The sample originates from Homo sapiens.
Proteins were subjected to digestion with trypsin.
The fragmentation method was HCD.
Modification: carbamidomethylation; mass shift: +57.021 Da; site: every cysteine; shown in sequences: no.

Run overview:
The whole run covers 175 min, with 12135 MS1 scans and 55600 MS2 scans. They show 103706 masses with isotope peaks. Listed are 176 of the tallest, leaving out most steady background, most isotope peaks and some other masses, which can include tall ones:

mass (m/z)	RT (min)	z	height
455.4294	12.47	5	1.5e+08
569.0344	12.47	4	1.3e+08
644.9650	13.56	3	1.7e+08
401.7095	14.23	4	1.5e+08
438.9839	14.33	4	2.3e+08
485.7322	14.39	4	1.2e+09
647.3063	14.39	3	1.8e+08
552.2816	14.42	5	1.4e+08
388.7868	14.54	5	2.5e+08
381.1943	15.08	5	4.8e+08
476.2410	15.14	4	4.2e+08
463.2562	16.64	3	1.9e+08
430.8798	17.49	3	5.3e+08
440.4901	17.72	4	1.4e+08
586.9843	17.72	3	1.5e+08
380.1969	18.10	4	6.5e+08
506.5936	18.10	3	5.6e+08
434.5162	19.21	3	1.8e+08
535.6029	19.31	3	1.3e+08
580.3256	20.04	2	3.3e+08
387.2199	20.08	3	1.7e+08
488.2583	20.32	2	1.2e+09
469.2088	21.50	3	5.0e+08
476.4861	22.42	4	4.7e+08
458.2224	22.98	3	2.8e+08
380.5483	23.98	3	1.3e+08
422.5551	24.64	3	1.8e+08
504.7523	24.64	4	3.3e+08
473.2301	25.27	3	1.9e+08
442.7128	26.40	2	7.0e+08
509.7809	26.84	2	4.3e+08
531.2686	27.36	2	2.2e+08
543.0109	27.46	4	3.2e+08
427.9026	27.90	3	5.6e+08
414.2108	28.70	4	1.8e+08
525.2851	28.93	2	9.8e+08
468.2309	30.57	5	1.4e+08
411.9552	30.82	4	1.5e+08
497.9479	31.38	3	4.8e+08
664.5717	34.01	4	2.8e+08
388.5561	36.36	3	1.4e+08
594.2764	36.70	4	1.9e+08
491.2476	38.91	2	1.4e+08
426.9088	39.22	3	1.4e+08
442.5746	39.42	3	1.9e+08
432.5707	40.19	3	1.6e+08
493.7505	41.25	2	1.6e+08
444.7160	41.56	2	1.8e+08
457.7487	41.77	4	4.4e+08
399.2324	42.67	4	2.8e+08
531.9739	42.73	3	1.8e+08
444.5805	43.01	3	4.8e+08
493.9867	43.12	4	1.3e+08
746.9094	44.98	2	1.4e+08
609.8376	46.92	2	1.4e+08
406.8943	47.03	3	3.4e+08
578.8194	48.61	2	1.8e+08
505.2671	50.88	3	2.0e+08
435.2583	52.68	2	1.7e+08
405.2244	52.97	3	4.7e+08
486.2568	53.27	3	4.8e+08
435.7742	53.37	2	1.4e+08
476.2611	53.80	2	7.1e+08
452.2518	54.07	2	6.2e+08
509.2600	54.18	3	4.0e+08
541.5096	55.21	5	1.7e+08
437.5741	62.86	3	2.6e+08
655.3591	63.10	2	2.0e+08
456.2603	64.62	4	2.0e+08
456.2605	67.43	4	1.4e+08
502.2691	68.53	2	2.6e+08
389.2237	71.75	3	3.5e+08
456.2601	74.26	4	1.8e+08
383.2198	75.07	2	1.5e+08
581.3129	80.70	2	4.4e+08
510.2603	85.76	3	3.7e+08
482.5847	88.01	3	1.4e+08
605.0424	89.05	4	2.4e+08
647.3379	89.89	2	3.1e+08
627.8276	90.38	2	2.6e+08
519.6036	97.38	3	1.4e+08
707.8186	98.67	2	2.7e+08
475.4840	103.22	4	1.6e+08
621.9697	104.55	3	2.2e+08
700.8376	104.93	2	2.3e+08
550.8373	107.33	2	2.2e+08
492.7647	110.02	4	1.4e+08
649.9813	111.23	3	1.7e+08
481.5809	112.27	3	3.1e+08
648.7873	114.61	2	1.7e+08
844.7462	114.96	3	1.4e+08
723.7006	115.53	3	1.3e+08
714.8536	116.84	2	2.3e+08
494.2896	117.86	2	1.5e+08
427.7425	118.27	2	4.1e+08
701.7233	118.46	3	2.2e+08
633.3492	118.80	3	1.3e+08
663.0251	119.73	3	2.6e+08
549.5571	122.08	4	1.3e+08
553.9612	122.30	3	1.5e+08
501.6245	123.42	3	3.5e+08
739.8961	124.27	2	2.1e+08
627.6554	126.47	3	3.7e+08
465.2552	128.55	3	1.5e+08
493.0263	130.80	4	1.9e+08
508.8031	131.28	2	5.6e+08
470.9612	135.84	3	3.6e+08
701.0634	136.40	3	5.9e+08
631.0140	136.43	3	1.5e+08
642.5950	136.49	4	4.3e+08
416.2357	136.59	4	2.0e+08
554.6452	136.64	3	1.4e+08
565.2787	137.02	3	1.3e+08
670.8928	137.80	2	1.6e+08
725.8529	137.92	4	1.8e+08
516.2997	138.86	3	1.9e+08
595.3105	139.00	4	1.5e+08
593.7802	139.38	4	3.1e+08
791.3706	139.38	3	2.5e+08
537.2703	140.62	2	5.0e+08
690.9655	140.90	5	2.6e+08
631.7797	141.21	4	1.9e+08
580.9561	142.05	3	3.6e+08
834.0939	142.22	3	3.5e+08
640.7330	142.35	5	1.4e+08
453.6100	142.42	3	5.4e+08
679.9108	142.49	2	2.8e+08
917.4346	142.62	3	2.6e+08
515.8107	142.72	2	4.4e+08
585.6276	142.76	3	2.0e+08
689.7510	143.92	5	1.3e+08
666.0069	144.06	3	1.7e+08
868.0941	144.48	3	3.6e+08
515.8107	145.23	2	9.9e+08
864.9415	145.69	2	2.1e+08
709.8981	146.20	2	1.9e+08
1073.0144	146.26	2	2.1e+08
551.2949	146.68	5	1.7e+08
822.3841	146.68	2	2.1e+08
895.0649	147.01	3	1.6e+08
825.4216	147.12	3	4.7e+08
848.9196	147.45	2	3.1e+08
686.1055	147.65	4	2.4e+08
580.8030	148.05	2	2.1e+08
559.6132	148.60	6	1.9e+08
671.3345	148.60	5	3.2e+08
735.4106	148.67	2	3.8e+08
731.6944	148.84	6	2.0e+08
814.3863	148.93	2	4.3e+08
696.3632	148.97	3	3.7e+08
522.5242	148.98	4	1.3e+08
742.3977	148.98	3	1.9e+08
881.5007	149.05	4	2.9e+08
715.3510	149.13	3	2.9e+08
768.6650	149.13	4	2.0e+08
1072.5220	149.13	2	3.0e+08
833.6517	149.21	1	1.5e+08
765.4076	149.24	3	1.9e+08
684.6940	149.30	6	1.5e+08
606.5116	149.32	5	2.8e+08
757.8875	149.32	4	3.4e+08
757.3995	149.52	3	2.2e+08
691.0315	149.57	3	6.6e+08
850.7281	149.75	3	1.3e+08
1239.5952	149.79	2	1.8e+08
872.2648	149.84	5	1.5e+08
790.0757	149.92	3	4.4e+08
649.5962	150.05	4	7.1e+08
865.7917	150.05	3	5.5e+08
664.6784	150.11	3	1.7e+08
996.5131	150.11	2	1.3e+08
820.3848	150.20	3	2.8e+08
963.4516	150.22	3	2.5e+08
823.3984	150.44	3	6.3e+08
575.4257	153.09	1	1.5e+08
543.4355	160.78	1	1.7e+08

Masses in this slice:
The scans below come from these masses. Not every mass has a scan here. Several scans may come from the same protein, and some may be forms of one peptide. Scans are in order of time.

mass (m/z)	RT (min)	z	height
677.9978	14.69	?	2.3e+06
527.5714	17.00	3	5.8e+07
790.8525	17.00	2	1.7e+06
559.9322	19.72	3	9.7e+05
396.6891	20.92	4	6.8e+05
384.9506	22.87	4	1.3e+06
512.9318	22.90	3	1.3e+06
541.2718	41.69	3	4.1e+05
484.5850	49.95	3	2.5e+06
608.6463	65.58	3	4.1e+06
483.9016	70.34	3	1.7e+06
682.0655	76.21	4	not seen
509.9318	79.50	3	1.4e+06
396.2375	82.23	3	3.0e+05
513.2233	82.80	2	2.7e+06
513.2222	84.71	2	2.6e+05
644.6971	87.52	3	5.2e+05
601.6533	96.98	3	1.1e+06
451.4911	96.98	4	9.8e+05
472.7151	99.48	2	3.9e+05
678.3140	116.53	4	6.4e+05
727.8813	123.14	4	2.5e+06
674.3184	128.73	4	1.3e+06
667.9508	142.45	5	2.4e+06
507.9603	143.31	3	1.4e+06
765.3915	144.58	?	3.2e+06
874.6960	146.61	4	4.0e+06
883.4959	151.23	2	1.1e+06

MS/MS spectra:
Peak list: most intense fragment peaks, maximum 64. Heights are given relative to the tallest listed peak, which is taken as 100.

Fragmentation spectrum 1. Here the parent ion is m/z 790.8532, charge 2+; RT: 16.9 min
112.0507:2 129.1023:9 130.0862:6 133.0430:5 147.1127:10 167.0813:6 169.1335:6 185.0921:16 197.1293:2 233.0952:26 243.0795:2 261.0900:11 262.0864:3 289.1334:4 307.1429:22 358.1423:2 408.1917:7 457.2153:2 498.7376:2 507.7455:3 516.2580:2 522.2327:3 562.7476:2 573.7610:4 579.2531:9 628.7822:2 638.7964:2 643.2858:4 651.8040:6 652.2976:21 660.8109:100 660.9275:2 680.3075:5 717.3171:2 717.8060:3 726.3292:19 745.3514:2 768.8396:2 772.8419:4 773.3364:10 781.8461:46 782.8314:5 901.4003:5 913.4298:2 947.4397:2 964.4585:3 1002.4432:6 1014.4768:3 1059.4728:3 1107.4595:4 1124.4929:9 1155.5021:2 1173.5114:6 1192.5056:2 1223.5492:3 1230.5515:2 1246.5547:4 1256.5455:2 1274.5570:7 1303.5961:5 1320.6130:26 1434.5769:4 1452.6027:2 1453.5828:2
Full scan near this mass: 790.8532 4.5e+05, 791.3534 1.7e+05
Candidates:
#1 EMPVCRQTGNTCK (0.99)
Protein: Synaptophysin (SYP, P08247)
Matched peaks: 129.1023 (y1-H2O), 130.0862 (y1-NH3), 133.0430 (imm(C(cam))), 147.1127 (y1), 169.1335 (int. PV-CO), 197.1293 (int. PV), 233.0952 (a2), 243.0795 (b2-H2O), 261.0900 (b2), 262.0864 (int. TC), 289.1334 (y2-H2O), 307.1429 (y2), 358.1423 (b3), 408.1917 (y3), 457.2153 (b4), 522.2327 (y4), 562.7476 (y9 2+), 579.2531 (y5), 628.7822 (b11-H2O 2+), 651.8040 (y11-H2O 2+), 652.2976 (y11-NH3 2+), 660.8109 (y11 2+), 680.3075 (y6), 717.3171 (y12-H2O 2+), 717.8060 (b12 2+), 726.3292 (y12 2+), 745.3514 (a6), 773.3364 (b6), 781.8461 (prec-H2O 2+), 901.4003 (b7), 947.4397 (y8-NH3), 964.4585 (y8), 1002.4432 (b8), 1059.4728 (b9), 1107.4595 (y9-NH3), 1124.4929 (y9), 1155.5021 (b10-H2O), 1173.5114 (b10), 1223.5492 (y10), 1256.5455 (b11-H2O), 1274.5570 (b11), 1303.5961 (y11-NH3), 1320.6130 (y11), 1434.5769 (b12)

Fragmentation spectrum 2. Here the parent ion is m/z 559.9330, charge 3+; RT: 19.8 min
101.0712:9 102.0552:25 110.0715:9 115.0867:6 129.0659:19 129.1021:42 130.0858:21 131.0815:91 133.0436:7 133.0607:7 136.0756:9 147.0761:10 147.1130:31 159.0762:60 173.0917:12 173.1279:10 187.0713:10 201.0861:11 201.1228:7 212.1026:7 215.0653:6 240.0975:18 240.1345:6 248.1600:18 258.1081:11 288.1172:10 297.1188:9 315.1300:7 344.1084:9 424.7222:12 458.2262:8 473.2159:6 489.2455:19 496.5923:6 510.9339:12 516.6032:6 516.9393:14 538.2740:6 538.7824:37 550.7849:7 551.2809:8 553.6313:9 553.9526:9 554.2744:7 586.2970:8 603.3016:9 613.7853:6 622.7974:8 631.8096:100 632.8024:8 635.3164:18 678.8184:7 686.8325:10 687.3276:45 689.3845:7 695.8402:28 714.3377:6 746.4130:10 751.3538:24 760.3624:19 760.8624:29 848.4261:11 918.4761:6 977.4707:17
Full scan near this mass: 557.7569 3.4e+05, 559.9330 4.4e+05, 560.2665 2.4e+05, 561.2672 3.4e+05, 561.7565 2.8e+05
Candidates:
#1 SAEQGEVENGRCITK (0.99)
Protein: Trafficking protein particle complex subunit 6B (TRAPPC6B, Q86SZ2)
Matched peaks: 101.0712 (imm(Q)), 102.0552 (imm(E)), 129.1021 (y1-H2O), 130.0858 (y1-NH3), 131.0815 (a2), 133.0436 (imm(C(cam))), 147.1130 (y1), 159.0762 (b2), 173.0917 (int. AE-CO), 187.0713 (int. GE), 201.0861 (int. AE), 240.0975 (int. EQ-H2O), 248.1600 (y2), 258.1081 (int. EQ), 288.1172 (b3), 297.1188 (int. EQG-H2O), 315.1300 (int. EQG), 424.7222 (y7 2+), 489.2455 (y8 2+), 538.7824 (y9 2+), 603.3016 (y10 2+), 622.7974 (y11-H2O 2+), 631.8096 (y11 2+), 686.8325 (y12-H2O 2+), 687.3276 (y12-NH3 2+), 695.8402 (y12 2+), 751.3538 (y13-H2O 2+), 760.3624 (y13 2+), 760.8624 (y13 2+ isotope), 848.4261 (y7), 977.4707 (y8)

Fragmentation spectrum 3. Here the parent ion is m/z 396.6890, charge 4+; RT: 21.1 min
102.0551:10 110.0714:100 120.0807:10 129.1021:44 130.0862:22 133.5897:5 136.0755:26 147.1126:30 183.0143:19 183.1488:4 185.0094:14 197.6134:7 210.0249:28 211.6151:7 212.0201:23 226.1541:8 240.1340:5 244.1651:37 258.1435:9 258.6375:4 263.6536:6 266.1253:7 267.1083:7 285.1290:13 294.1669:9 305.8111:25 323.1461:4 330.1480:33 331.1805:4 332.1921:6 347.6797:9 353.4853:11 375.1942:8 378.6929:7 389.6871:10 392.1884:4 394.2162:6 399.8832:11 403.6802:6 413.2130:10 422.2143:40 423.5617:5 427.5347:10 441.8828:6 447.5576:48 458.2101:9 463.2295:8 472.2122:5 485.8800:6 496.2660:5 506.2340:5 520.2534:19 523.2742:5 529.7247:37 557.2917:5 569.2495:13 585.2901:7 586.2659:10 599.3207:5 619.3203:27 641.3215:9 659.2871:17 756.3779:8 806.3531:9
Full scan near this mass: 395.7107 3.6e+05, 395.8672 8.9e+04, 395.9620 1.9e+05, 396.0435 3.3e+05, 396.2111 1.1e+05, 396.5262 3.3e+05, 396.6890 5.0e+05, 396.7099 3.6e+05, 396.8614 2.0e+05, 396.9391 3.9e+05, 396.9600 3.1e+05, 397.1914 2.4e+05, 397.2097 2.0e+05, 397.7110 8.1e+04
Candidates:
#1 HRYSDFHDLHEK (0.99)
Protein: Nischarin (NISCH, Q9Y2I1)
Matched peaks: 102.0551 (imm(E)), 110.0714 (imm(H)), 120.0807 (imm(F)), 129.1021 (y1-H2O), 130.0862 (y1-NH3), 136.0755 (imm(Y)), 147.1126 (y1), 258.1435 (y2-H2O), 263.6536 (y4 2+), 267.1083 (int. HE), 294.1669 (b2), 330.1480 (b5 2+), 353.4853 (b8 3+), 392.1884 (prec-H2O 4+), 403.6802 (b6 2+), 413.2130 (y3), 463.2295 (y7 2+), 472.2122 (b7 2+), 529.7247 (b8 2+), 586.2659 (b9 2+), 641.3215 (y5), 659.2871 (b5), 806.3531 (b6)

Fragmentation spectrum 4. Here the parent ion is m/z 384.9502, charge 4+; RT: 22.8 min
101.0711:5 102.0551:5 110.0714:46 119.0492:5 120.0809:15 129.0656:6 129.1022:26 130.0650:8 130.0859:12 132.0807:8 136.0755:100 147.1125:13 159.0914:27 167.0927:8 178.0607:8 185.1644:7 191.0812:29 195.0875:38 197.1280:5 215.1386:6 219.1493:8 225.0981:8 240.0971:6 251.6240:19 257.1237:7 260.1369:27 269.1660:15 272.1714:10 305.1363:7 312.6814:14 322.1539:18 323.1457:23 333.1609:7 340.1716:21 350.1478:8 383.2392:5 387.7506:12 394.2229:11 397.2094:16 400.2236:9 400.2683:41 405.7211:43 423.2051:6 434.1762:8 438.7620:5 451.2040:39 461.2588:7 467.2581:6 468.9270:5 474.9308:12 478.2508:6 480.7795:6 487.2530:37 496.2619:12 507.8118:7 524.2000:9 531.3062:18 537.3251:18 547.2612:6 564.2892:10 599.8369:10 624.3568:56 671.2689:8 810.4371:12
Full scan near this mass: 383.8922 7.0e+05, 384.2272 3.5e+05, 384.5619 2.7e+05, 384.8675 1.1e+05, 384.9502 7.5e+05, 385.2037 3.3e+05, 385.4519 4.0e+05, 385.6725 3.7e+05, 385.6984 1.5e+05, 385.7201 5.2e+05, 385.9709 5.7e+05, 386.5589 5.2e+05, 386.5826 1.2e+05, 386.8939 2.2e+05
Candidates:
#1 GHQQLYWSHPRK (0.99)
Protein: Small ribosomal subunit protein uS14 (RPS29, P62273)
Matched peaks: 101.0711 (imm(Q)), 110.0714 (imm(H)), 129.1022 (y1-H2O), 130.0859 (y1-NH3), 136.0755 (imm(Y)), 147.1125 (y1), 159.0914 (imm(W)), 167.0927 (a2), 195.0875 (b2), 225.0981 (int. SH), 257.1237 (int. QQ), 269.1660 (y4 2+), 305.1363 (b3-H2O), 312.6814 (y5 2+), 322.1539 (int. YW-CO), 323.1457 (b3), 350.1478 (int. YW), 383.2392 (y3-NH3), 397.2094 (y6-NH3 2+), 400.2683 (y3), 405.7211 (y6 2+), 434.1762 (b4-NH3), 451.2040 (b4), 478.2508 (y7-H2O 2+), 487.2530 (y7 2+), 537.3251 (y4), 547.2612 (b5-NH3), 564.2892 (b5), 624.3568 (y5), 810.4371 (y6)

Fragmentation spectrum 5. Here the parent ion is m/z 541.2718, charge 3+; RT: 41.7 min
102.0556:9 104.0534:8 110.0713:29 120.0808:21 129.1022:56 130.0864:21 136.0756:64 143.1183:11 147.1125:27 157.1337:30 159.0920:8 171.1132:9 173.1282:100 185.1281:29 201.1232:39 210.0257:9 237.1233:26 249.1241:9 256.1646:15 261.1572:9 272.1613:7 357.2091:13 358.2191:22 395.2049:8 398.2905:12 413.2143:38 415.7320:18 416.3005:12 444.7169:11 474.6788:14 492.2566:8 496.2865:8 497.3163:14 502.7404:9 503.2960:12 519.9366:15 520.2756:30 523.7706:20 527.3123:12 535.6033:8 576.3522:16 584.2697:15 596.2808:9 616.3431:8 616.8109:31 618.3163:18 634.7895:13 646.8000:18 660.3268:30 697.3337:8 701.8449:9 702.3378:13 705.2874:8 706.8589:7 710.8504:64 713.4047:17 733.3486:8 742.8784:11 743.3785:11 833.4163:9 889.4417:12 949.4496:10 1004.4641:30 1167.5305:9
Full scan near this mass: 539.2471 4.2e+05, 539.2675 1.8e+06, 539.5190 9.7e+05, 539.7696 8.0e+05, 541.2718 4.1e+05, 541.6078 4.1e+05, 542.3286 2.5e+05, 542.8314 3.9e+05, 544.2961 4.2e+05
Candidates:
#1 M[Oxidation]ENYELIHSSRVK (0.90)
Protein: Nischarin (NISCH, Q9Y2I1)
Matched peaks: 102.0556 (imm(E)), 104.0534 (imm(M)), 110.0713 (imm(H)), 129.1022 (y1-H2O), 130.0864 (y1-NH3), 136.0756 (imm(Y)), 147.1125 (y1), 357.2091 (y6 2+), 492.2566 (y12 3+), 519.9366 (prec-CH4SO 3+), 576.3522 (y5), 616.3431 (y10 2+), 713.4047 (y6)

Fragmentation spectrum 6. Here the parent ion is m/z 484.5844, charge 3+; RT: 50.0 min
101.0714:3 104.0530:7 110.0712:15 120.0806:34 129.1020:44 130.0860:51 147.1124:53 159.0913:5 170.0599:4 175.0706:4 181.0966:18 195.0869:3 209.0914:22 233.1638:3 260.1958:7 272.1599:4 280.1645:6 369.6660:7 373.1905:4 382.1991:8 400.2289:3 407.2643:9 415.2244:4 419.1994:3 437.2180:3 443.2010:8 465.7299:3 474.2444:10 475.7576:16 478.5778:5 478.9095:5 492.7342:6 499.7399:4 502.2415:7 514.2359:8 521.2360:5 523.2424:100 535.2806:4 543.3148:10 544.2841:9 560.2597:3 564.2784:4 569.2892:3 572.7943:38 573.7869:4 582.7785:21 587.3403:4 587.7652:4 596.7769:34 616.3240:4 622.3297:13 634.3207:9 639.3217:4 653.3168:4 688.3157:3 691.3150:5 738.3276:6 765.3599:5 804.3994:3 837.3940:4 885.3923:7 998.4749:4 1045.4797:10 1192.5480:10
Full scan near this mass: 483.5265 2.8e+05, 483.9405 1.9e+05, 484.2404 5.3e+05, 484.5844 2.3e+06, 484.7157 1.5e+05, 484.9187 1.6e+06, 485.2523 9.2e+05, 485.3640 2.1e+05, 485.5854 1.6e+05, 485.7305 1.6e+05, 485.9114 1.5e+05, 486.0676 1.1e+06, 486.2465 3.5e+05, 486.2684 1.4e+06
Candidates:
#1 [Gln->pyro-Glu]-QPVGHSRQGDFIK (0.99)
Protein: ATP synthase mitochondrial F1 complex assembly factor 1 (ATPAF1, Q5TC12)
Matched peaks: 101.0714 (imm(Q)), 110.0712 (imm(H)), 120.0806 (imm(F)), 129.1020 (y1-H2O), 130.0860 (y1-NH3), 147.1124 (y1), 181.0966 (a2), 195.0869 (int. GH), 209.0914 (b2), 260.1958 (y2), 280.1645 (a3), 373.1905 (b7 2+), 382.1991 (y10 3+), 407.2643 (y3), 415.2244 (y11 3+), 437.2180 (b8 2+), 465.7299 (b9 2+), 474.2444 (a5), 475.7576 (y8 2+), 478.5778 (prec-H2O 3+), 478.9095 (prec-NH3 3+), 502.2415 (b5), 514.2359 (b10-H2O 2+), 523.2424 (b10 2+), 535.2806 (y9-H2O 2+), 544.2841 (y9 2+), 564.2784 (y10-NH3 2+), 572.7943 (y10 2+), 596.7769 (b11 2+), 622.3297 (y11 2+), 653.3168 (b12 2+), 1045.4797 (b10), 1192.5480 (b11)

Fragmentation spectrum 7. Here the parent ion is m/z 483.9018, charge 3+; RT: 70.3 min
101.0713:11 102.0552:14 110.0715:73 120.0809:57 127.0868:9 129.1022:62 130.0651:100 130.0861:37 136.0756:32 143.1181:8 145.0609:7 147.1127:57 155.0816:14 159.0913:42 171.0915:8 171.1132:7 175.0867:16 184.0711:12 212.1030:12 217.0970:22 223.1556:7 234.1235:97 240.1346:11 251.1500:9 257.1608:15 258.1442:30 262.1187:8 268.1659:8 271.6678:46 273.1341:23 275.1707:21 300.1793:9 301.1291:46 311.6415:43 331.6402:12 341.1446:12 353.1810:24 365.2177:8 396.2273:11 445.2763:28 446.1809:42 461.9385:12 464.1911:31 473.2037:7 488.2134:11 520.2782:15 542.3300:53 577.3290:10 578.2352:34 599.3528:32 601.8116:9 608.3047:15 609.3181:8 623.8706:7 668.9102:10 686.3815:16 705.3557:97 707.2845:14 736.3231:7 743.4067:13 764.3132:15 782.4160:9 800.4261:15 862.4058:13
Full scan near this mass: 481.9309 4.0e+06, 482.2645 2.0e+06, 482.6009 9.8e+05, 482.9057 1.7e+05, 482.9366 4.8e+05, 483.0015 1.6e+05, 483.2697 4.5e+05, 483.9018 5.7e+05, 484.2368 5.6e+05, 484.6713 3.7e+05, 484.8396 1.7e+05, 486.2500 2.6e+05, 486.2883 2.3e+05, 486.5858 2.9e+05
Candidates:
#1 HYYWGGSGPGIQK (0.99)
Protein: Contactin-associated protein-like 2 (CNTNAP2, Q9UHC6)
Matched peaks: 101.0713 (imm(Q)), 110.0715 (imm(H)), 127.0868 (int. GP-CO), 129.1022 (y1-H2O), 130.0861 (y1-NH3), 136.0756 (imm(Y)), 143.1181 (int. GI-CO), 145.0609 (int. GS), 147.1127 (y1), 155.0816 (int. GP), 159.0913 (imm(W)), 171.1132 (int. GI), 212.1030 (int. GPG), 257.1608 (y2-H2O), 258.1442 (y2-NH3), 268.1659 (int. PGI), 271.6678 (y5 2+), 273.1341 (a2), 275.1707 (y2), 300.1793 (y6 2+), 301.1291 (b2), 445.2763 (y4), 446.1809 (b3-H2O), 464.1911 (b3), 542.3300 (y5), 599.3528 (y6), 686.3815 (y7), 736.3231 (a6), 743.4067 (y8), 764.3132 (b6), 782.4160 (y9-H2O), 800.4261 (y9)

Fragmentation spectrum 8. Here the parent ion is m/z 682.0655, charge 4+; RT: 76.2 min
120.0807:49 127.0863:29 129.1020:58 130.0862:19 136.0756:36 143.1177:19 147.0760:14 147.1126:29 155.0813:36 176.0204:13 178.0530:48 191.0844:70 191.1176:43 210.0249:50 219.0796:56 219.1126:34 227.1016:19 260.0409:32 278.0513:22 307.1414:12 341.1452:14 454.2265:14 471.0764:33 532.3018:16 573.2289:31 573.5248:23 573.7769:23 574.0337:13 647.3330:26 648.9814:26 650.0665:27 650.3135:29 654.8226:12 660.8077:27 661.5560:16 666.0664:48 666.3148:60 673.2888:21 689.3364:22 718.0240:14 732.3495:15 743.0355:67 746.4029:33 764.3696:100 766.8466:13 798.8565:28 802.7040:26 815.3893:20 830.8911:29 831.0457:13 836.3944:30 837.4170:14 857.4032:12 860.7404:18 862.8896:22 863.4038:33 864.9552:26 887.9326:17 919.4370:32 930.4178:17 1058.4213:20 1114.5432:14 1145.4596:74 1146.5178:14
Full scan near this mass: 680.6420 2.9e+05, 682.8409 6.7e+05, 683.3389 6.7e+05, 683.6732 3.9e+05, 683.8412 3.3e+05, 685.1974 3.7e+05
Relative to scan 1, this peptide measures about 1144.54 Da heavier. Recurring here: scan 1's y1, y2 and y11 2+.
Candidates:
#1 M[Oxidation]ATDPENIIKEM[Oxidation]PVCRQTGNTCK (0.90)
Protein: Synaptophysin (SYP, P08247)
Matched peaks: 129.1020 (y1-H2O), 130.0862 (y1-NH3), 147.1126 (y1), 155.0813 (b2-CH4SO), 191.0844 (a2), 219.0796 (b2), 307.1414 (y2), 341.1452 (int. PEN), 454.2265 (int. PENI), 660.8077 (y11 2+), 666.0664 (prec-CH4SO 4+), 666.3148 (prec-CH4SO 4+ isotope), 764.3696 (y19 3+), 766.8466 (y13-CH4SO 2+), 798.8565 (y13 2+), 802.7040 (y20 3+), 830.8911 (y14-CH4SO 2+), 836.3944 (y21 3+), 862.8896 (y14 2+), 919.4370 (y15 2+)

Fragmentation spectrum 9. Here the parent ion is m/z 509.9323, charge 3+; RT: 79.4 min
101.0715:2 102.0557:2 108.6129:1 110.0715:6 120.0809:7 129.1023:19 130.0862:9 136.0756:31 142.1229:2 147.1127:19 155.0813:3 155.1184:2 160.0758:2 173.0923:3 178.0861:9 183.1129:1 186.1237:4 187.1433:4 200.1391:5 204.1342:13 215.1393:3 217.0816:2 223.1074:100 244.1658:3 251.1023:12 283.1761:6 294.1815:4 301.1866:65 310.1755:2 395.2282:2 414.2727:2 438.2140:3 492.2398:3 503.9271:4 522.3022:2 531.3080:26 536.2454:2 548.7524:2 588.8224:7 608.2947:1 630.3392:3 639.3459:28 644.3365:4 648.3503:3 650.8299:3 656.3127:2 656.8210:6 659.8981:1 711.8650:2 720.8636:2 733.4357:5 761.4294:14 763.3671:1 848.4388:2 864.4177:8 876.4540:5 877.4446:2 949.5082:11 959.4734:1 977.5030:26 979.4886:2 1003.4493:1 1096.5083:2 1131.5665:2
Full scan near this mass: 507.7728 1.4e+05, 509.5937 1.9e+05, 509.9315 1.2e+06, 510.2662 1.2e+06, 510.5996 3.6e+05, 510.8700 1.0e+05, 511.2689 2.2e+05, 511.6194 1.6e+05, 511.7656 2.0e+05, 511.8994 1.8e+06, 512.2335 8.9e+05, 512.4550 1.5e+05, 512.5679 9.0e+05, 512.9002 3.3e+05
Candidates:
#1 SYTDYRVGTALPGK (0.99)
Protein: 1,4-alpha-glucan-branching enzyme (GBE1, Q04446)
Matched peaks: 129.1023 (y1-H2O), 130.0862 (y1-NH3), 136.0756 (imm(Y)), 147.1127 (y1), 155.0813 (int. PG), 173.0923 (int. TA), 186.1237 (y2-H2O), 204.1342 (y2), 217.0816 (int. TD), 223.1074 (a2), 251.1023 (b2), 283.1761 (y3-H2O), 301.1866 (y3), 414.2727 (y4), 503.9271 (prec-H2O 3+), 522.3022 (y10-H2O 2+), 531.3080 (y10 2+), 536.2454 (int. TDYR), 548.7524 (b10-H2O 2+), 588.8224 (y11 2+), 630.3392 (y12-H2O 2+), 639.3459 (y12 2+), 711.8650 (y13-H2O 2+), 1096.5083 (b10-H2O)

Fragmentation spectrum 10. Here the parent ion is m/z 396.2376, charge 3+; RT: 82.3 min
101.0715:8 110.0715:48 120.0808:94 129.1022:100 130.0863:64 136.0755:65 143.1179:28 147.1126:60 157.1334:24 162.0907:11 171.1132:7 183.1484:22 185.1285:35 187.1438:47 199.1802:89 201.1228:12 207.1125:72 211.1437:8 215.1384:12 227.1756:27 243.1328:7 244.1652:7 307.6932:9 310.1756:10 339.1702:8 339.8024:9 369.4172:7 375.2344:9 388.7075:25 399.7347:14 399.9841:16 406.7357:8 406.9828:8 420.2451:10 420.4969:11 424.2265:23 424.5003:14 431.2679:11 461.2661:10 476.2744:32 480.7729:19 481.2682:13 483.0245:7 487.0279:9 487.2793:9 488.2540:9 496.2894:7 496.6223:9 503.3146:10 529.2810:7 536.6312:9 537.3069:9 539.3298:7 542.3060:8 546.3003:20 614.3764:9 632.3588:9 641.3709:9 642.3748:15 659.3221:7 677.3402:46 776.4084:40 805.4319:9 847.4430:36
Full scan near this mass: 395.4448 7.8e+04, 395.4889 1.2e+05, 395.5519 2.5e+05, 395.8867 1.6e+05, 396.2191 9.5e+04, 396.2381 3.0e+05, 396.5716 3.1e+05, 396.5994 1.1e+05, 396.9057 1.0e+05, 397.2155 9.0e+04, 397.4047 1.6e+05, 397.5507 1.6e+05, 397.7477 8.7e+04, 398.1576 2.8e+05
Candidates:
#1 IILAVMDRQK (0.99)
Protein: Regulating synaptic membrane exocytosis protein 2 (RIMS2, Q9UQ26)
Matched peaks: 101.0715 (imm(Q)), 129.1022 (y1-H2O), 130.0863 (y1-NH3), 147.1126 (y1), 199.1802 (a2), 227.1756 (b2), 339.1702 (y5 2+), 388.7075 (y6 2+), 424.2265 (y7 2+), 431.2679 (y3), 480.7729 (y8 2+), 537.3069 (y9 2+), 546.3003 (y4), 659.3221 (y5-H2O), 677.3402 (y5), 776.4084 (y6), 847.4430 (y7)

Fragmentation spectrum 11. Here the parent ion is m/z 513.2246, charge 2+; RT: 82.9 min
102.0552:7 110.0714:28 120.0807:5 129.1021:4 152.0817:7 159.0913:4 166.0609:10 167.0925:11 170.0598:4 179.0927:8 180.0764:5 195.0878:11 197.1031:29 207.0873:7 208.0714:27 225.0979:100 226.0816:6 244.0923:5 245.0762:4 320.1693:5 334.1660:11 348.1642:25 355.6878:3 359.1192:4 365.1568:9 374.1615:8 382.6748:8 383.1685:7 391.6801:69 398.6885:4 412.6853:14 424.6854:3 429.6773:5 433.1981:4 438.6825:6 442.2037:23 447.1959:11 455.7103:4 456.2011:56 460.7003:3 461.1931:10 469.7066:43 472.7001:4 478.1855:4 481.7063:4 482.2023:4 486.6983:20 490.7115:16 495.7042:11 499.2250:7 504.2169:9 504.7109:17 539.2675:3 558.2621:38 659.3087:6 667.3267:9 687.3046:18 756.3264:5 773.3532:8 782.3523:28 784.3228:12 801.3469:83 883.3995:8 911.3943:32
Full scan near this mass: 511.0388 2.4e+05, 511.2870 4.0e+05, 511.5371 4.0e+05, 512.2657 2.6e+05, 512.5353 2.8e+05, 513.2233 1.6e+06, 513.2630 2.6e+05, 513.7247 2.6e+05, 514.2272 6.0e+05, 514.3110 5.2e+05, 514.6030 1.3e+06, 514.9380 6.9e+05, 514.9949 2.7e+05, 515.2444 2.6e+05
Candidates:
#1 NEDTMKCK (0.70)
Protein: Interferon-inducible protein AIM2 (AIM2, O14862), if the peptide is right
Matched peaks: 102.0552 (imm(E)), 129.1021 (y1-H2O), 226.0816 (b2-H2O), 244.0923 (b2), 334.1660 (y5 2+), 359.1192 (b3), 382.6748 (y6-H2O 2+), 383.1685 (y6-NH3 2+), 391.6801 (y6 2+), 447.1959 (y7-H2O 2+), 456.2011 (y7 2+), 504.2169 (prec-H2O 2+), 504.7109 (prec-NH3 2+), 667.3267 (y5), 782.3523 (y6), 911.3943 (y7)

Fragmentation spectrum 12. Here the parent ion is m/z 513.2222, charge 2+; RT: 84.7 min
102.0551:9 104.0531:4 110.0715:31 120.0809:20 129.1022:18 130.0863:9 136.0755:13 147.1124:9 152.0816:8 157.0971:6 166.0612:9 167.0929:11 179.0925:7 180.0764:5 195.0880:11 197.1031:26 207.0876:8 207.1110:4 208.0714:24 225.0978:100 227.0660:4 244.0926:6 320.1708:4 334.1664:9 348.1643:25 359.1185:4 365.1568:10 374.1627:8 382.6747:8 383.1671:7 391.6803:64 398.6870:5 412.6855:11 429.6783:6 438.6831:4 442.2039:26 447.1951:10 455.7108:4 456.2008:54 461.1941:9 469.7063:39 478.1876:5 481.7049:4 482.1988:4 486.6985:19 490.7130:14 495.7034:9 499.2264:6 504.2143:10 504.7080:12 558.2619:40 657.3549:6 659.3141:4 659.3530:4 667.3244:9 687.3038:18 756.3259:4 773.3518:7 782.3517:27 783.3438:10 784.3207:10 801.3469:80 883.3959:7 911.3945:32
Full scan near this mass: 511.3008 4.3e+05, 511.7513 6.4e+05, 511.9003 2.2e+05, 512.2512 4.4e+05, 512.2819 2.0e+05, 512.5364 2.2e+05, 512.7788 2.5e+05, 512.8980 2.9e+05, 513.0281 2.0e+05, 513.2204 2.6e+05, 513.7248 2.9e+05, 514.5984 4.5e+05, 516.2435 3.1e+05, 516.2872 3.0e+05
Candidates:
#1 NEDTMKCK (0.90)
Protein: Interferon-inducible protein AIM2 (AIM2, O14862)
Matched peaks: 102.0551 (imm(E)), 104.0531 (imm(M)), 129.1022 (y1-H2O), 130.0863 (y1-NH3), 147.1124 (y1), 227.0660 (b2-NH3), 244.0926 (b2), 334.1664 (y5 2+), 359.1185 (b3), 382.6747 (y6-H2O 2+), 383.1671 (y6-NH3 2+), 391.6803 (y6 2+), 447.1951 (y7-H2O 2+), 456.2008 (y7 2+), 504.2143 (prec-H2O 2+), 504.7080 (prec-NH3 2+), 667.3244 (y5), 782.3517 (y6), 911.3945 (y7)

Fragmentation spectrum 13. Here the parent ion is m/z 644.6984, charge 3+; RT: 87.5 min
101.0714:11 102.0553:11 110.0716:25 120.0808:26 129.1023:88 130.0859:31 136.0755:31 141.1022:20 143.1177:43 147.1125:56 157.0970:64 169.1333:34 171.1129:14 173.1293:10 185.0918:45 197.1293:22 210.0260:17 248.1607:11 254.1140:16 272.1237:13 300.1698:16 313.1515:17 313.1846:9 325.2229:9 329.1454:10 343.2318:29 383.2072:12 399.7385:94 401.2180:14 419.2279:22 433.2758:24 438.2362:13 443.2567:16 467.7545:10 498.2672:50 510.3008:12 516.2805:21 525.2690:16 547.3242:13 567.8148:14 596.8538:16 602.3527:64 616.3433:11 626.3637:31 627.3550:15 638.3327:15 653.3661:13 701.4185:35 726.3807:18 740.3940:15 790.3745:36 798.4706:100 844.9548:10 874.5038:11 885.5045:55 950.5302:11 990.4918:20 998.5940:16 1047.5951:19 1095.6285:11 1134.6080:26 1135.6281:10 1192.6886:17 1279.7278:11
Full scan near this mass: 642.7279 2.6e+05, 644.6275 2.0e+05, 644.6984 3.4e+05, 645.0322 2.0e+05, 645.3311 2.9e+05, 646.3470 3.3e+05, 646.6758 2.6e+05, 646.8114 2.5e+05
Candidates:
#1 SPSGPVKSPPLSPVGTTPVK (0.99)
Protein: Ashwin (C2orf49, Q9BVC5)
Matched peaks: 129.1023 (y1-H2O), 130.0859 (y1-NH3), 147.1125 (y1), 157.0970 (a2), 169.1333 (int. PV-CO), 185.0918 (b2), 197.1293 (int. PV), 254.1140 (b3-H2O), 272.1237 (b3), 313.1846 (int. KSP), 325.2229 (y3-H2O), 329.1454 (b4), 343.2318 (y3), 399.7385 (y8 2+), 419.2279 (b9 2+), 438.2362 (int. PSGPV), 443.2567 (y9 2+), 467.7545 (b10 2+), 525.2690 (b6), 567.8148 (b12 2+), 596.8538 (y12 2+), 602.3527 (y6), 616.3433 (b13 2+), 653.3661 (b7), 701.4185 (y7), 740.3940 (b8), 798.4706 (y8), 874.5038 (y18 2+), 885.5045 (y9), 998.5940 (y10), 1047.5951 (b11), 1095.6285 (y11), 1134.6080 (b12), 1192.6886 (y12), 1279.7278 (y13)

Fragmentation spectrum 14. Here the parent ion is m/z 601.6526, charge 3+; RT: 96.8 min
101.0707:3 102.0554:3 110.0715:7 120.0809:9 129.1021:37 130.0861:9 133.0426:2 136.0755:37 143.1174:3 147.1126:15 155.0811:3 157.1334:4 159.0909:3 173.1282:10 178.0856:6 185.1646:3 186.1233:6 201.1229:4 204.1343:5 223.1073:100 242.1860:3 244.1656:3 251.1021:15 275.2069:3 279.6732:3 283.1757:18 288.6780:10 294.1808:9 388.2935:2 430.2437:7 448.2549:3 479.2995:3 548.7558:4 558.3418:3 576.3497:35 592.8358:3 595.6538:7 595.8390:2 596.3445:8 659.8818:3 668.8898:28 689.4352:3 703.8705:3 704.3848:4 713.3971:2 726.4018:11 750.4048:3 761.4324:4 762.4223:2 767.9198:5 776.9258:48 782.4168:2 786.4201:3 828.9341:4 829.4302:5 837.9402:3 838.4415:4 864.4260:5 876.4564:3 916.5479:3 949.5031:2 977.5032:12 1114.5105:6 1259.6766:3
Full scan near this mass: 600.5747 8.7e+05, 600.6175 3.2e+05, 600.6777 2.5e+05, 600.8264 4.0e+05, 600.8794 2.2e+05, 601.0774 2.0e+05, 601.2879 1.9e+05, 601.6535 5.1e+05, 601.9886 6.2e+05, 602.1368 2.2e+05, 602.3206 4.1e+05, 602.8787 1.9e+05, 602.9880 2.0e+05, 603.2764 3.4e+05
Against scan 9, the neutral mass is about 275.16 Da heavier. Shared peaks include that scan's b2 and y1. Moved by the same mass, divided by the ion's charge: scan 9's y2 to 479.2995 (y4 here), y3 to 576.3497 (y5 here), y4 to 689.4352 (y6 here), y10 2+ to 668.8898 (y12 2+ here), y11 2+ to 726.4018 (y13 2+ here).
Candidates:
#1 SYTDYRVGTALPGKFK (0.99)
Protein: 1,4-alpha-glucan-branching enzyme (GBE1, Q04446)
Matched peaks: 120.0809 (imm(F)), 129.1021 (y1-H2O), 130.0861 (y1-NH3), 136.0755 (imm(Y)), 147.1126 (y1), 155.0811 (int. PG), 186.1233 (int. GK), 223.1073 (a2), 251.1021 (b2), 283.1757 (int. PGK), 288.6780 (y5 2+), 294.1808 (y2), 430.2437 (int. PGKF), 479.2995 (y4), 548.7558 (b10-H2O 2+), 576.3497 (y5), 595.6538 (prec-H2O 3+), 659.8818 (y12-H2O 2+), 668.8898 (y12 2+), 689.4352 (y6), 726.4018 (y13 2+), 767.9198 (y14-H2O 2+), 776.9258 (y14 2+), 1114.5105 (b10)

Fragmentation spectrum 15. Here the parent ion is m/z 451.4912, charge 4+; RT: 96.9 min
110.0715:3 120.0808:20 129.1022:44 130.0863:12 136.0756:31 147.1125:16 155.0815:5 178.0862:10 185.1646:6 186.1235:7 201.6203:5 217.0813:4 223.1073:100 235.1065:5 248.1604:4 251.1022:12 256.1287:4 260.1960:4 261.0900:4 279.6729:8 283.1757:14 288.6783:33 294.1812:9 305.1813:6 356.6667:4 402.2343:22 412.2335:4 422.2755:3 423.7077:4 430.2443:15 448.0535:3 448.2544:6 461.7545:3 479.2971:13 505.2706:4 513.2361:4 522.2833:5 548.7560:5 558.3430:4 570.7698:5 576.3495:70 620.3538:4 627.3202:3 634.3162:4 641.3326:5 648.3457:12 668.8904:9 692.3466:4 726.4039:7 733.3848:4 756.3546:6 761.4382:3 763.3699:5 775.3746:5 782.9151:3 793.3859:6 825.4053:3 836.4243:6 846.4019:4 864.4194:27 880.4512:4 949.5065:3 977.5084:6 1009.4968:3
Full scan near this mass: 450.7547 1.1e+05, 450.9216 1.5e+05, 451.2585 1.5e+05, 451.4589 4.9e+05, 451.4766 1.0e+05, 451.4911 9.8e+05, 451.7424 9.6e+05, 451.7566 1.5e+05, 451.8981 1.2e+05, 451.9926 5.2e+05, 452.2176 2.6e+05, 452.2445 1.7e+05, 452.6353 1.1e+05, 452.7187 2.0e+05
Same neutral mass as scan 14, in a different charge state and at about the same time. Shared peaks include that scan's b2, y1, y2, y4, y5, y5 2+, y12 2+ and y13 2+.
Candidates:
#1 SYTDYRVGTALPGKFK (0.99)
Protein: 1,4-alpha-glucan-branching enzyme (GBE1, Q04446)
Matched peaks: 120.0808 (imm(F)), 129.1022 (y1-H2O), 130.0863 (y1-NH3), 136.0756 (imm(Y)), 147.1125 (y1), 155.0815 (int. PG), 186.1235 (int. GK), 217.0813 (int. TD), 223.1073 (a2), 251.1022 (b2), 283.1757 (int. PGK), 288.6783 (y5 2+), 294.1812 (y2), 422.2755 (y3), 430.2443 (int. PGKF), 479.2971 (y4), 513.2361 (b9-H2O 2+), 548.7560 (b10-H2O 2+), 576.3495 (y5), 668.8904 (y12 2+), 726.4039 (y13 2+)

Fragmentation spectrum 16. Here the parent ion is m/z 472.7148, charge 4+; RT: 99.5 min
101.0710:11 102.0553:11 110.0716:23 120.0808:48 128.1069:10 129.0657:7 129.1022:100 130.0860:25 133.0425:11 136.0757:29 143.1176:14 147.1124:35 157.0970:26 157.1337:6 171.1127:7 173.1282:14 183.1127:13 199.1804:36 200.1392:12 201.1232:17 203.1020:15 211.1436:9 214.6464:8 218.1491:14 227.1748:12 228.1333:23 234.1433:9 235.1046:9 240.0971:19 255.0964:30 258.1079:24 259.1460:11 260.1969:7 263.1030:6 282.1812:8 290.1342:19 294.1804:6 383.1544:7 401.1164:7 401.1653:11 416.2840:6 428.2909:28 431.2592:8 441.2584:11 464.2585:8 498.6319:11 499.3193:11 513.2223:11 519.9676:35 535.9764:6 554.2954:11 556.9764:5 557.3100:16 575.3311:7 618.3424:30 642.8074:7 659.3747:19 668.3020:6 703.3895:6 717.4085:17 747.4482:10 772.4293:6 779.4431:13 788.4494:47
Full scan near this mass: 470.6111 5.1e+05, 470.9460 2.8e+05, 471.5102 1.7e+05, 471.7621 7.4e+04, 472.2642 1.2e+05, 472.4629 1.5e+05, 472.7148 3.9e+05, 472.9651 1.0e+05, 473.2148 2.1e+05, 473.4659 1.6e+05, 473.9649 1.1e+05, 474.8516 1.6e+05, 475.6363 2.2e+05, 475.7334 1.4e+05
Candidates: unknown

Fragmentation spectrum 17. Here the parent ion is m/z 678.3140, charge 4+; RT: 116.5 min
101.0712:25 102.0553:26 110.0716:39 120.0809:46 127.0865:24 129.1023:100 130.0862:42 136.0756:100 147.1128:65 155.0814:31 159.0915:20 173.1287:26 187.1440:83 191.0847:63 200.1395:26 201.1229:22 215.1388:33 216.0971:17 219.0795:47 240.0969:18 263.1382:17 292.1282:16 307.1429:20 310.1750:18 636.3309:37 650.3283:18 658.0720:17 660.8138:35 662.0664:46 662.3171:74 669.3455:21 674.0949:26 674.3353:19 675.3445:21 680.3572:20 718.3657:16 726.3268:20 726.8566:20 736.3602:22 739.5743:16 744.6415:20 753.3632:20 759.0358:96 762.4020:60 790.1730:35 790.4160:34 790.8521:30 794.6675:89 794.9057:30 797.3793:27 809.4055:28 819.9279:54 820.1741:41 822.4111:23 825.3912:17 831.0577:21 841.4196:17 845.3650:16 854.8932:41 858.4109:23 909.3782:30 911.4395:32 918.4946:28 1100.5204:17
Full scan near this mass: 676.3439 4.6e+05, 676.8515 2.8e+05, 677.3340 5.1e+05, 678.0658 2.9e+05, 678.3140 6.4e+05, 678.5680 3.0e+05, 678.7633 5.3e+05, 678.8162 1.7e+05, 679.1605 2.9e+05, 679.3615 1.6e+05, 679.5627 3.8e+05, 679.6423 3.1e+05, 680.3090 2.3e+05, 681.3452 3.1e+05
Against scan 8, the neutral mass is about 15.01 Da lighter. Recurring here: scan 8's b2, y1, y2 and y11 2+.
Candidates:
#1 M[Oxidation]ATDPEN[Deamidated]IIKEMPVCRQTGNTCK (0.55)
#2 M[Oxidation]ATDPENIIKEMPVCRQTGNTCK with an M+1 precursor (0.35)
A deamidated peptide is hard to tell from a heavier isotope of the unmodified one.
Protein: Synaptophysin (SYP, P08247)
Matched peaks (best match): 101.0712 (imm(Q)), 102.0553 (imm(E)), 129.1023 (y1-H2O), 130.0862 (y1-NH3), 147.1128 (y1), 155.0814 (b2-CH4SO), 191.0847 (a2), 219.0795 (b2), 292.1282 (a3), 307.1429 (y2), 660.8138 (y11 2+), 662.3171 (prec-CH4SO 4+), 726.3268 (y12 2+), 790.8521 (y13 2+), 854.8932 (y14 2+), 911.4395 (y15 2+)

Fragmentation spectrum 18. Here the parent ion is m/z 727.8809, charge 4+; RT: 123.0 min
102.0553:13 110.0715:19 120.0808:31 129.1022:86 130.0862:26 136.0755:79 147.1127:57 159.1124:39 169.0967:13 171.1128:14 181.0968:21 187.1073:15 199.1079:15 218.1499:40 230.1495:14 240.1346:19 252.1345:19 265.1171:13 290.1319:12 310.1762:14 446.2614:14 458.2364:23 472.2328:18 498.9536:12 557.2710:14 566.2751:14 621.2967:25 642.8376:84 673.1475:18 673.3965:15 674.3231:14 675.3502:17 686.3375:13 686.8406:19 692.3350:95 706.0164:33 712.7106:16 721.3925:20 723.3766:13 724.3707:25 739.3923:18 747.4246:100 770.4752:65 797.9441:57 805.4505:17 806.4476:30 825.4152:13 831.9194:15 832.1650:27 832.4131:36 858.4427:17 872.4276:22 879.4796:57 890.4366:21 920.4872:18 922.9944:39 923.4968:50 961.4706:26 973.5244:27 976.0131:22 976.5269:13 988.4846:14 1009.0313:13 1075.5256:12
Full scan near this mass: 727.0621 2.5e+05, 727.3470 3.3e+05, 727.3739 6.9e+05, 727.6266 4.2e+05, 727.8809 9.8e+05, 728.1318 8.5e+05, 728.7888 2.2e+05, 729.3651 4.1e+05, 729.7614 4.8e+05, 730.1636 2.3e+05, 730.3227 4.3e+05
Candidates:
#1 KNNTYAPTATSYTPNLARGDPGLATIAK with an M+2 precursor (0.90)
Protein: Gamma-aminobutyric acid receptor subunit alpha-1 (GABRA1, P14867)
Matched peaks: 129.1022 (y1-H2O), 130.0862 (y1-NH3), 136.0755 (imm(Y)), 147.1127 (y1), 169.0967 (int. AP), 171.1128 (int. GL), 181.0968 (int. PT-H2O), 199.1079 (int. PT), 218.1499 (y2), 265.1171 (int. TY), 458.2364 (b4), 472.2328 (b9-H2O 2+), 566.2751 (b11-H2O 2+), 621.2967 (b5), 674.3231 (b6-H2O), 692.3350 (b6), 747.4246 (y15 2+), 770.4752 (y8), 797.9441 (y16 2+), 872.4276 (b8-H2O), 879.4796 (y17 2+), 890.4366 (b8), 922.9944 (y18 2+), 923.4968 (y18 2+ isotope), 961.4706 (b9), 973.5244 (y19 2+), 1009.0313 (y20 2+)

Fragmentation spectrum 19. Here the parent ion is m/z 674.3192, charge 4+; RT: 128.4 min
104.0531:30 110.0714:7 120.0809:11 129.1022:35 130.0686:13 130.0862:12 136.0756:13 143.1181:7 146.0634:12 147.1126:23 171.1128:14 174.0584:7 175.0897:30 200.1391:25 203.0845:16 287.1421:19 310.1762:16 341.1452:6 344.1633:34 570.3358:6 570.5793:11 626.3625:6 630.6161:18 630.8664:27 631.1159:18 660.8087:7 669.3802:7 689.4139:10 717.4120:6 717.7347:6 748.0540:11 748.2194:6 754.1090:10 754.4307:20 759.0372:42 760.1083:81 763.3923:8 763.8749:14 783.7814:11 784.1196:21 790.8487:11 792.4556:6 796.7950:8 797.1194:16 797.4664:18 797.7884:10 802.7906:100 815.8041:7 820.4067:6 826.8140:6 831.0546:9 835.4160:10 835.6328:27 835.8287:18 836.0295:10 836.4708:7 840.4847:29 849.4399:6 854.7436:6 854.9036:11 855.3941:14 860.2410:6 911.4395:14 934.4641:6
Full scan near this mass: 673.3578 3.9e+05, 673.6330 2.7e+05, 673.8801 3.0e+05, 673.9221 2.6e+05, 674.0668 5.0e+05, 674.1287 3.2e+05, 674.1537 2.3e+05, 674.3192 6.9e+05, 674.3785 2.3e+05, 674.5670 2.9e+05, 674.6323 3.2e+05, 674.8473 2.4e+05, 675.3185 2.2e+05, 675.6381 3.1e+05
Candidates:
#1 MATDPENIIKEMPVCRQTGNTCK with an M+1 precursor (0.90)
Protein: Synaptophysin (SYP, P08247)
Matched peaks: 104.0531 (imm(M)), 129.1022 (y1-H2O), 130.0862 (y1-NH3), 147.1126 (y1), 175.0897 (a2), 203.0845 (b2), 341.1452 (int. PEN), 660.8087 (y11 2+), 759.0372 (y19 3+), 790.8487 (y13 2+), 831.0546 (y21 3+), 854.7436 (y22 3+), 854.9036 (y14 2+), 911.4395 (y15 2+)

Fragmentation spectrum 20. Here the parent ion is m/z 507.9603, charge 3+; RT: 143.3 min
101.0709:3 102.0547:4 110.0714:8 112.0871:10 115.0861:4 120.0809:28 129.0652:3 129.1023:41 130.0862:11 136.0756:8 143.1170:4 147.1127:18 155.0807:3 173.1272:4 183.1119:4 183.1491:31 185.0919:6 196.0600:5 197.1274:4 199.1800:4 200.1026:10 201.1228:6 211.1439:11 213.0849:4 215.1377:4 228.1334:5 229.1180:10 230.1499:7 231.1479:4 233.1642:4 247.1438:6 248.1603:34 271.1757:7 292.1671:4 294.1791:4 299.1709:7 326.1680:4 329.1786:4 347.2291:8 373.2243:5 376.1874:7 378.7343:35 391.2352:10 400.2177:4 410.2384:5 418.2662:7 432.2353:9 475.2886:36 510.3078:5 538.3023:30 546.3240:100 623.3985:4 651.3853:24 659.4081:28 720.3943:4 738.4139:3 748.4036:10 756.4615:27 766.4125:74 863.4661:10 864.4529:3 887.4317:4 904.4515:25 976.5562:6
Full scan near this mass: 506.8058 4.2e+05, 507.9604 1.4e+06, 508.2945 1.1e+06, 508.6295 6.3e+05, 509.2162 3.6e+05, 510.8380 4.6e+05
Candidates:
#1 KYVFLDPLAGAVTK (0.99)
Protein: WASH complex subunit 1 (WASHC1, A8K0Z3) (or a close relative)
Matched peaks: 101.0709 (int. AG-CO), 120.0809 (imm(F)), 129.0652 (int. AG), 129.1023 (y1-H2O), 130.0862 (y1-NH3), 136.0756 (imm(Y)), 147.1127 (y1), 183.1491 (int. PL-CO), 185.0919 (int. DP-CO), 200.1026 (int. AGA), 201.1228 (y4-NH3 2+), 211.1439 (int. PL), 213.0849 (int. DP), 228.1334 (int. GAV), 229.1180 (int. LD), 230.1499 (y2-H2O), 247.1438 (int. VF), 248.1603 (y2), 292.1671 (b2), 299.1709 (int. AGAV), 347.2291 (y3), 373.2243 (b3-H2O), 376.1874 (int. FLD), 378.7343 (y8 2+), 391.2352 (b3), 410.2384 (int. PLAGA), 418.2662 (y4), 432.2353 (b7 2+), 475.2886 (y5), 510.3078 (a4), 538.3023 (b4), 546.3240 (y6), 651.3853 (b5), 659.4081 (y7), 738.4139 (a6), 748.4036 (b6-H2O), 756.4615 (y8), 766.4125 (b6), 863.4661 (b7), 976.5562 (b8)

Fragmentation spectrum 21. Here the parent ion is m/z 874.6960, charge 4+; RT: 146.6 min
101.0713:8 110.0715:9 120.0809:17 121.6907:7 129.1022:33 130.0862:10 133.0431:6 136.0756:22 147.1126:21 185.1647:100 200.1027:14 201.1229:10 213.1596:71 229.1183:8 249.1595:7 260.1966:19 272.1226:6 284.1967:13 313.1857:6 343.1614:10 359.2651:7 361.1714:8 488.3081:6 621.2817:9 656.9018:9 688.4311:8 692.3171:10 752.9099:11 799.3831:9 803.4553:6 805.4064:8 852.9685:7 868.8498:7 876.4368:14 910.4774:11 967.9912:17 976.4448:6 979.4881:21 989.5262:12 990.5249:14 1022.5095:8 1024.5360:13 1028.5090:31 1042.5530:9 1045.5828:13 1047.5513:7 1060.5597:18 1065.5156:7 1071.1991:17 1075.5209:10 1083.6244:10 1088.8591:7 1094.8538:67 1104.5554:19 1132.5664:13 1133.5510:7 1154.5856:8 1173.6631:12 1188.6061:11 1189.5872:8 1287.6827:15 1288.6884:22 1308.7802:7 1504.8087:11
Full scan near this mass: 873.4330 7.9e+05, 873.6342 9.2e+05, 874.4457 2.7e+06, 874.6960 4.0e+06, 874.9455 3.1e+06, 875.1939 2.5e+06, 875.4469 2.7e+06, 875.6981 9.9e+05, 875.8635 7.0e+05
Candidates:
#1 VLAQFGERASEVCLDDTVTTEKELDTVEVLK with an M+1 precursor (0.99)
Protein: Nischarin (NISCH, Q9Y2I1)
Matched peaks: 101.0713 (imm(Q)), 120.0809 (imm(F)), 129.1022 (y1-H2O), 130.0862 (y1-NH3), 133.0431 (imm(C(cam))), 147.1126 (y1), 185.1647 (a2), 200.1027 (int. AQ), 201.1229 (int. TV), 213.1596 (b2), 229.1183 (int. EV), 260.1966 (y2), 284.1967 (b3), 313.1857 (int. LAQ), 359.2651 (y3), 488.3081 (y4), 688.4311 (y6), 752.9099 (y13 2+), 803.4553 (y7), 852.9685 (y15 2+), 910.4774 (y16 2+), 967.9912 (y17 2+), 979.4881 (y26 3+), 1024.5360 (y18 2+), 1028.5090 (y27 3+), 1045.5828 (y9), 1071.1991 (y28 3+), 1104.5554 (y19 2+), 1132.5664 (y30 3+), 1173.6631 (y10), 1188.6061 (b11), 1287.6827 (b12), 1288.6884 (b12 isotope), 1504.8087 (y13)

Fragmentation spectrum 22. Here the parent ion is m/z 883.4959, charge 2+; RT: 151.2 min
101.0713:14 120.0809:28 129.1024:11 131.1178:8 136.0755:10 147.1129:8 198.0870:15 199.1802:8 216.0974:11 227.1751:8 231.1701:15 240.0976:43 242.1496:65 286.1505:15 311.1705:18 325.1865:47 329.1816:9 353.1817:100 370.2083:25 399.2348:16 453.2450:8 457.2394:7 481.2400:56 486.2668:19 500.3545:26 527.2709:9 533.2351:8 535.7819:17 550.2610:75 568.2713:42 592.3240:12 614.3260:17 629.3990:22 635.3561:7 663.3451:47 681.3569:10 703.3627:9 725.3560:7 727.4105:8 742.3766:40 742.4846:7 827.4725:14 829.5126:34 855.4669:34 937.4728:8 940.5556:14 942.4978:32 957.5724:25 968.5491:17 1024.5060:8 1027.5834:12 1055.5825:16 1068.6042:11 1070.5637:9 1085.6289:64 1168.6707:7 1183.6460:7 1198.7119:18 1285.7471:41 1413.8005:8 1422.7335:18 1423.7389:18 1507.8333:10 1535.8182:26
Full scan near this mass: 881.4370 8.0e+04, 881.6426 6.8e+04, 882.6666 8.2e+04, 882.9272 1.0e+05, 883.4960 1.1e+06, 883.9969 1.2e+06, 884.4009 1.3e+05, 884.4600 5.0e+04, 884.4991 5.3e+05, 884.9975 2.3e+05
Candidates:
#1 [Gln->pyro-Glu]-QQIQSIQQSIERLLV (0.99)
Protein: NHP2-like protein 1 (SNU13, P55769)
Matched peaks: 101.0713 (imm(Q)), 198.0870 (int. QS-H2O), 199.1802 (int. LL-CO), 216.0974 (int. QS), 227.1751 (int. LL), 231.1701 (y2), 240.0976 (b2), 242.1496 (int. QI), 286.1505 (int. ER), 311.1705 (int. IQS-H2O), 325.1865 (a3), 329.1816 (int. IQS), 353.1817 (b3), 370.2083 (int. QIQ), 399.2348 (int. IER), 453.2450 (a4), 457.2394 (int. QIQS), 481.2400 (b4), 486.2668 (int. SIER), 500.3545 (y4), 550.2610 (b5-H2O), 568.2713 (b5), 629.3990 (y5), 663.3451 (b6-H2O), 681.3569 (b6), 703.3627 (b12-NH3 2+), 742.4846 (y6), 829.5126 (y7), 937.4728 (b8), 957.5724 (y8), 1024.5060 (b9), 1068.6042 (y9-NH3), 1085.6289 (y9), 1198.7119 (y10), 1285.7471 (y11), 1413.8005 (y12), 1422.7335 (b12), 1423.7389 (b12 isotope), 1535.8182 (b13)

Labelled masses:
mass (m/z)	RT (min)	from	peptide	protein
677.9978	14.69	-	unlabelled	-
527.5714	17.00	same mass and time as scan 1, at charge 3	EMPVCRQTGNTCK	SYP
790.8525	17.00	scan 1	EMPVCRQTGNTCK	SYP
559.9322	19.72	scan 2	SAEQGEVENGRCITK	TRAPPC6B
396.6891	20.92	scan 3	HRYSDFHDLHEK	NISCH
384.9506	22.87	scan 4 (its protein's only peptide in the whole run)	GHQQLYWSHPRK	RPS29 (rests on one peptide)
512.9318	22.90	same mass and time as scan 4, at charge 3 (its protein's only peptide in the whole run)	GHQQLYWSHPRK	RPS29 (rests on one peptide)
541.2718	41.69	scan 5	M[Oxidation]ENYELIHSSRVK	NISCH
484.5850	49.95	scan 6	[Gln->pyro-Glu]-QPVGHSRQGDFIK	ATPAF1
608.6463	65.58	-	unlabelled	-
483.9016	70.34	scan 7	HYYWGGSGPGIQK	CNTNAP2
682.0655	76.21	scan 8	M[Oxidation]ATDPENIIKEM[Oxidation]PVCRQTGNTCK	SYP
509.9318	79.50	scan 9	SYTDYRVGTALPGK	GBE1
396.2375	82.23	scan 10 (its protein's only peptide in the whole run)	IILAVMDRQK	RIMS2 (rests on one peptide)
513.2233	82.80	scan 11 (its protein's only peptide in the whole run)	NEDTMKCK (uncertain)	AIM2, if the peptide is right (rests on one peptide)
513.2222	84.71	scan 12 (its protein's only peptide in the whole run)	NEDTMKCK	AIM2 (rests on one peptide)
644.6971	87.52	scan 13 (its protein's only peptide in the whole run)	SPSGPVKSPPLSPVGTTPVK	C2orf49 (rests on one peptide)
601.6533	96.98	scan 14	SYTDYRVGTALPGKFK	GBE1
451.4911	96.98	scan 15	SYTDYRVGTALPGKFK	GBE1
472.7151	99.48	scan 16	unlabelled	-
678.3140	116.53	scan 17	M[Oxidation]ATDPEN[Deamidated]IIKEMPVCRQTGNTCK (uncertain)	SYP
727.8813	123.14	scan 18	KNNTYAPTATSYTPNLARGDPGLATIAK with an M+2 precursor	GABRA1
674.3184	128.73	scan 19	MATDPENIIKEMPVCRQTGNTCK with an M+1 precursor	SYP
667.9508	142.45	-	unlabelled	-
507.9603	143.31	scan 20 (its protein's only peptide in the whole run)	KYVFLDPLAGAVTK	WASHC1 (or a close relative) (rests on one peptide)
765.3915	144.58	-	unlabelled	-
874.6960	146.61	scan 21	VLAQFGERASEVCLDDTVTTEKELDTVEVLK with an M+1 precursor	NISCH
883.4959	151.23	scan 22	[Gln->pyro-Glu]-QQIQSIQQSIERLLV	SNU13

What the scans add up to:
- Scans 1, 8, 17 and 19: 2 peptides of Synaptophysin (SYP, P08247). These scans cover residues 169-191 of its 313 residues.
- Scans 3, 5 and 21: 3 peptides of Nischarin (NISCH, Q9Y2I1). These scans cover residues 48-59, 424-454 and 1304-1316 of its 1504 residues.
- Scans 9, 14 and 15: 2 peptides of 1,4-alpha-glucan-branching enzyme (GBE1, Q04446). These scans cover residues 632-647 of its 702 residues.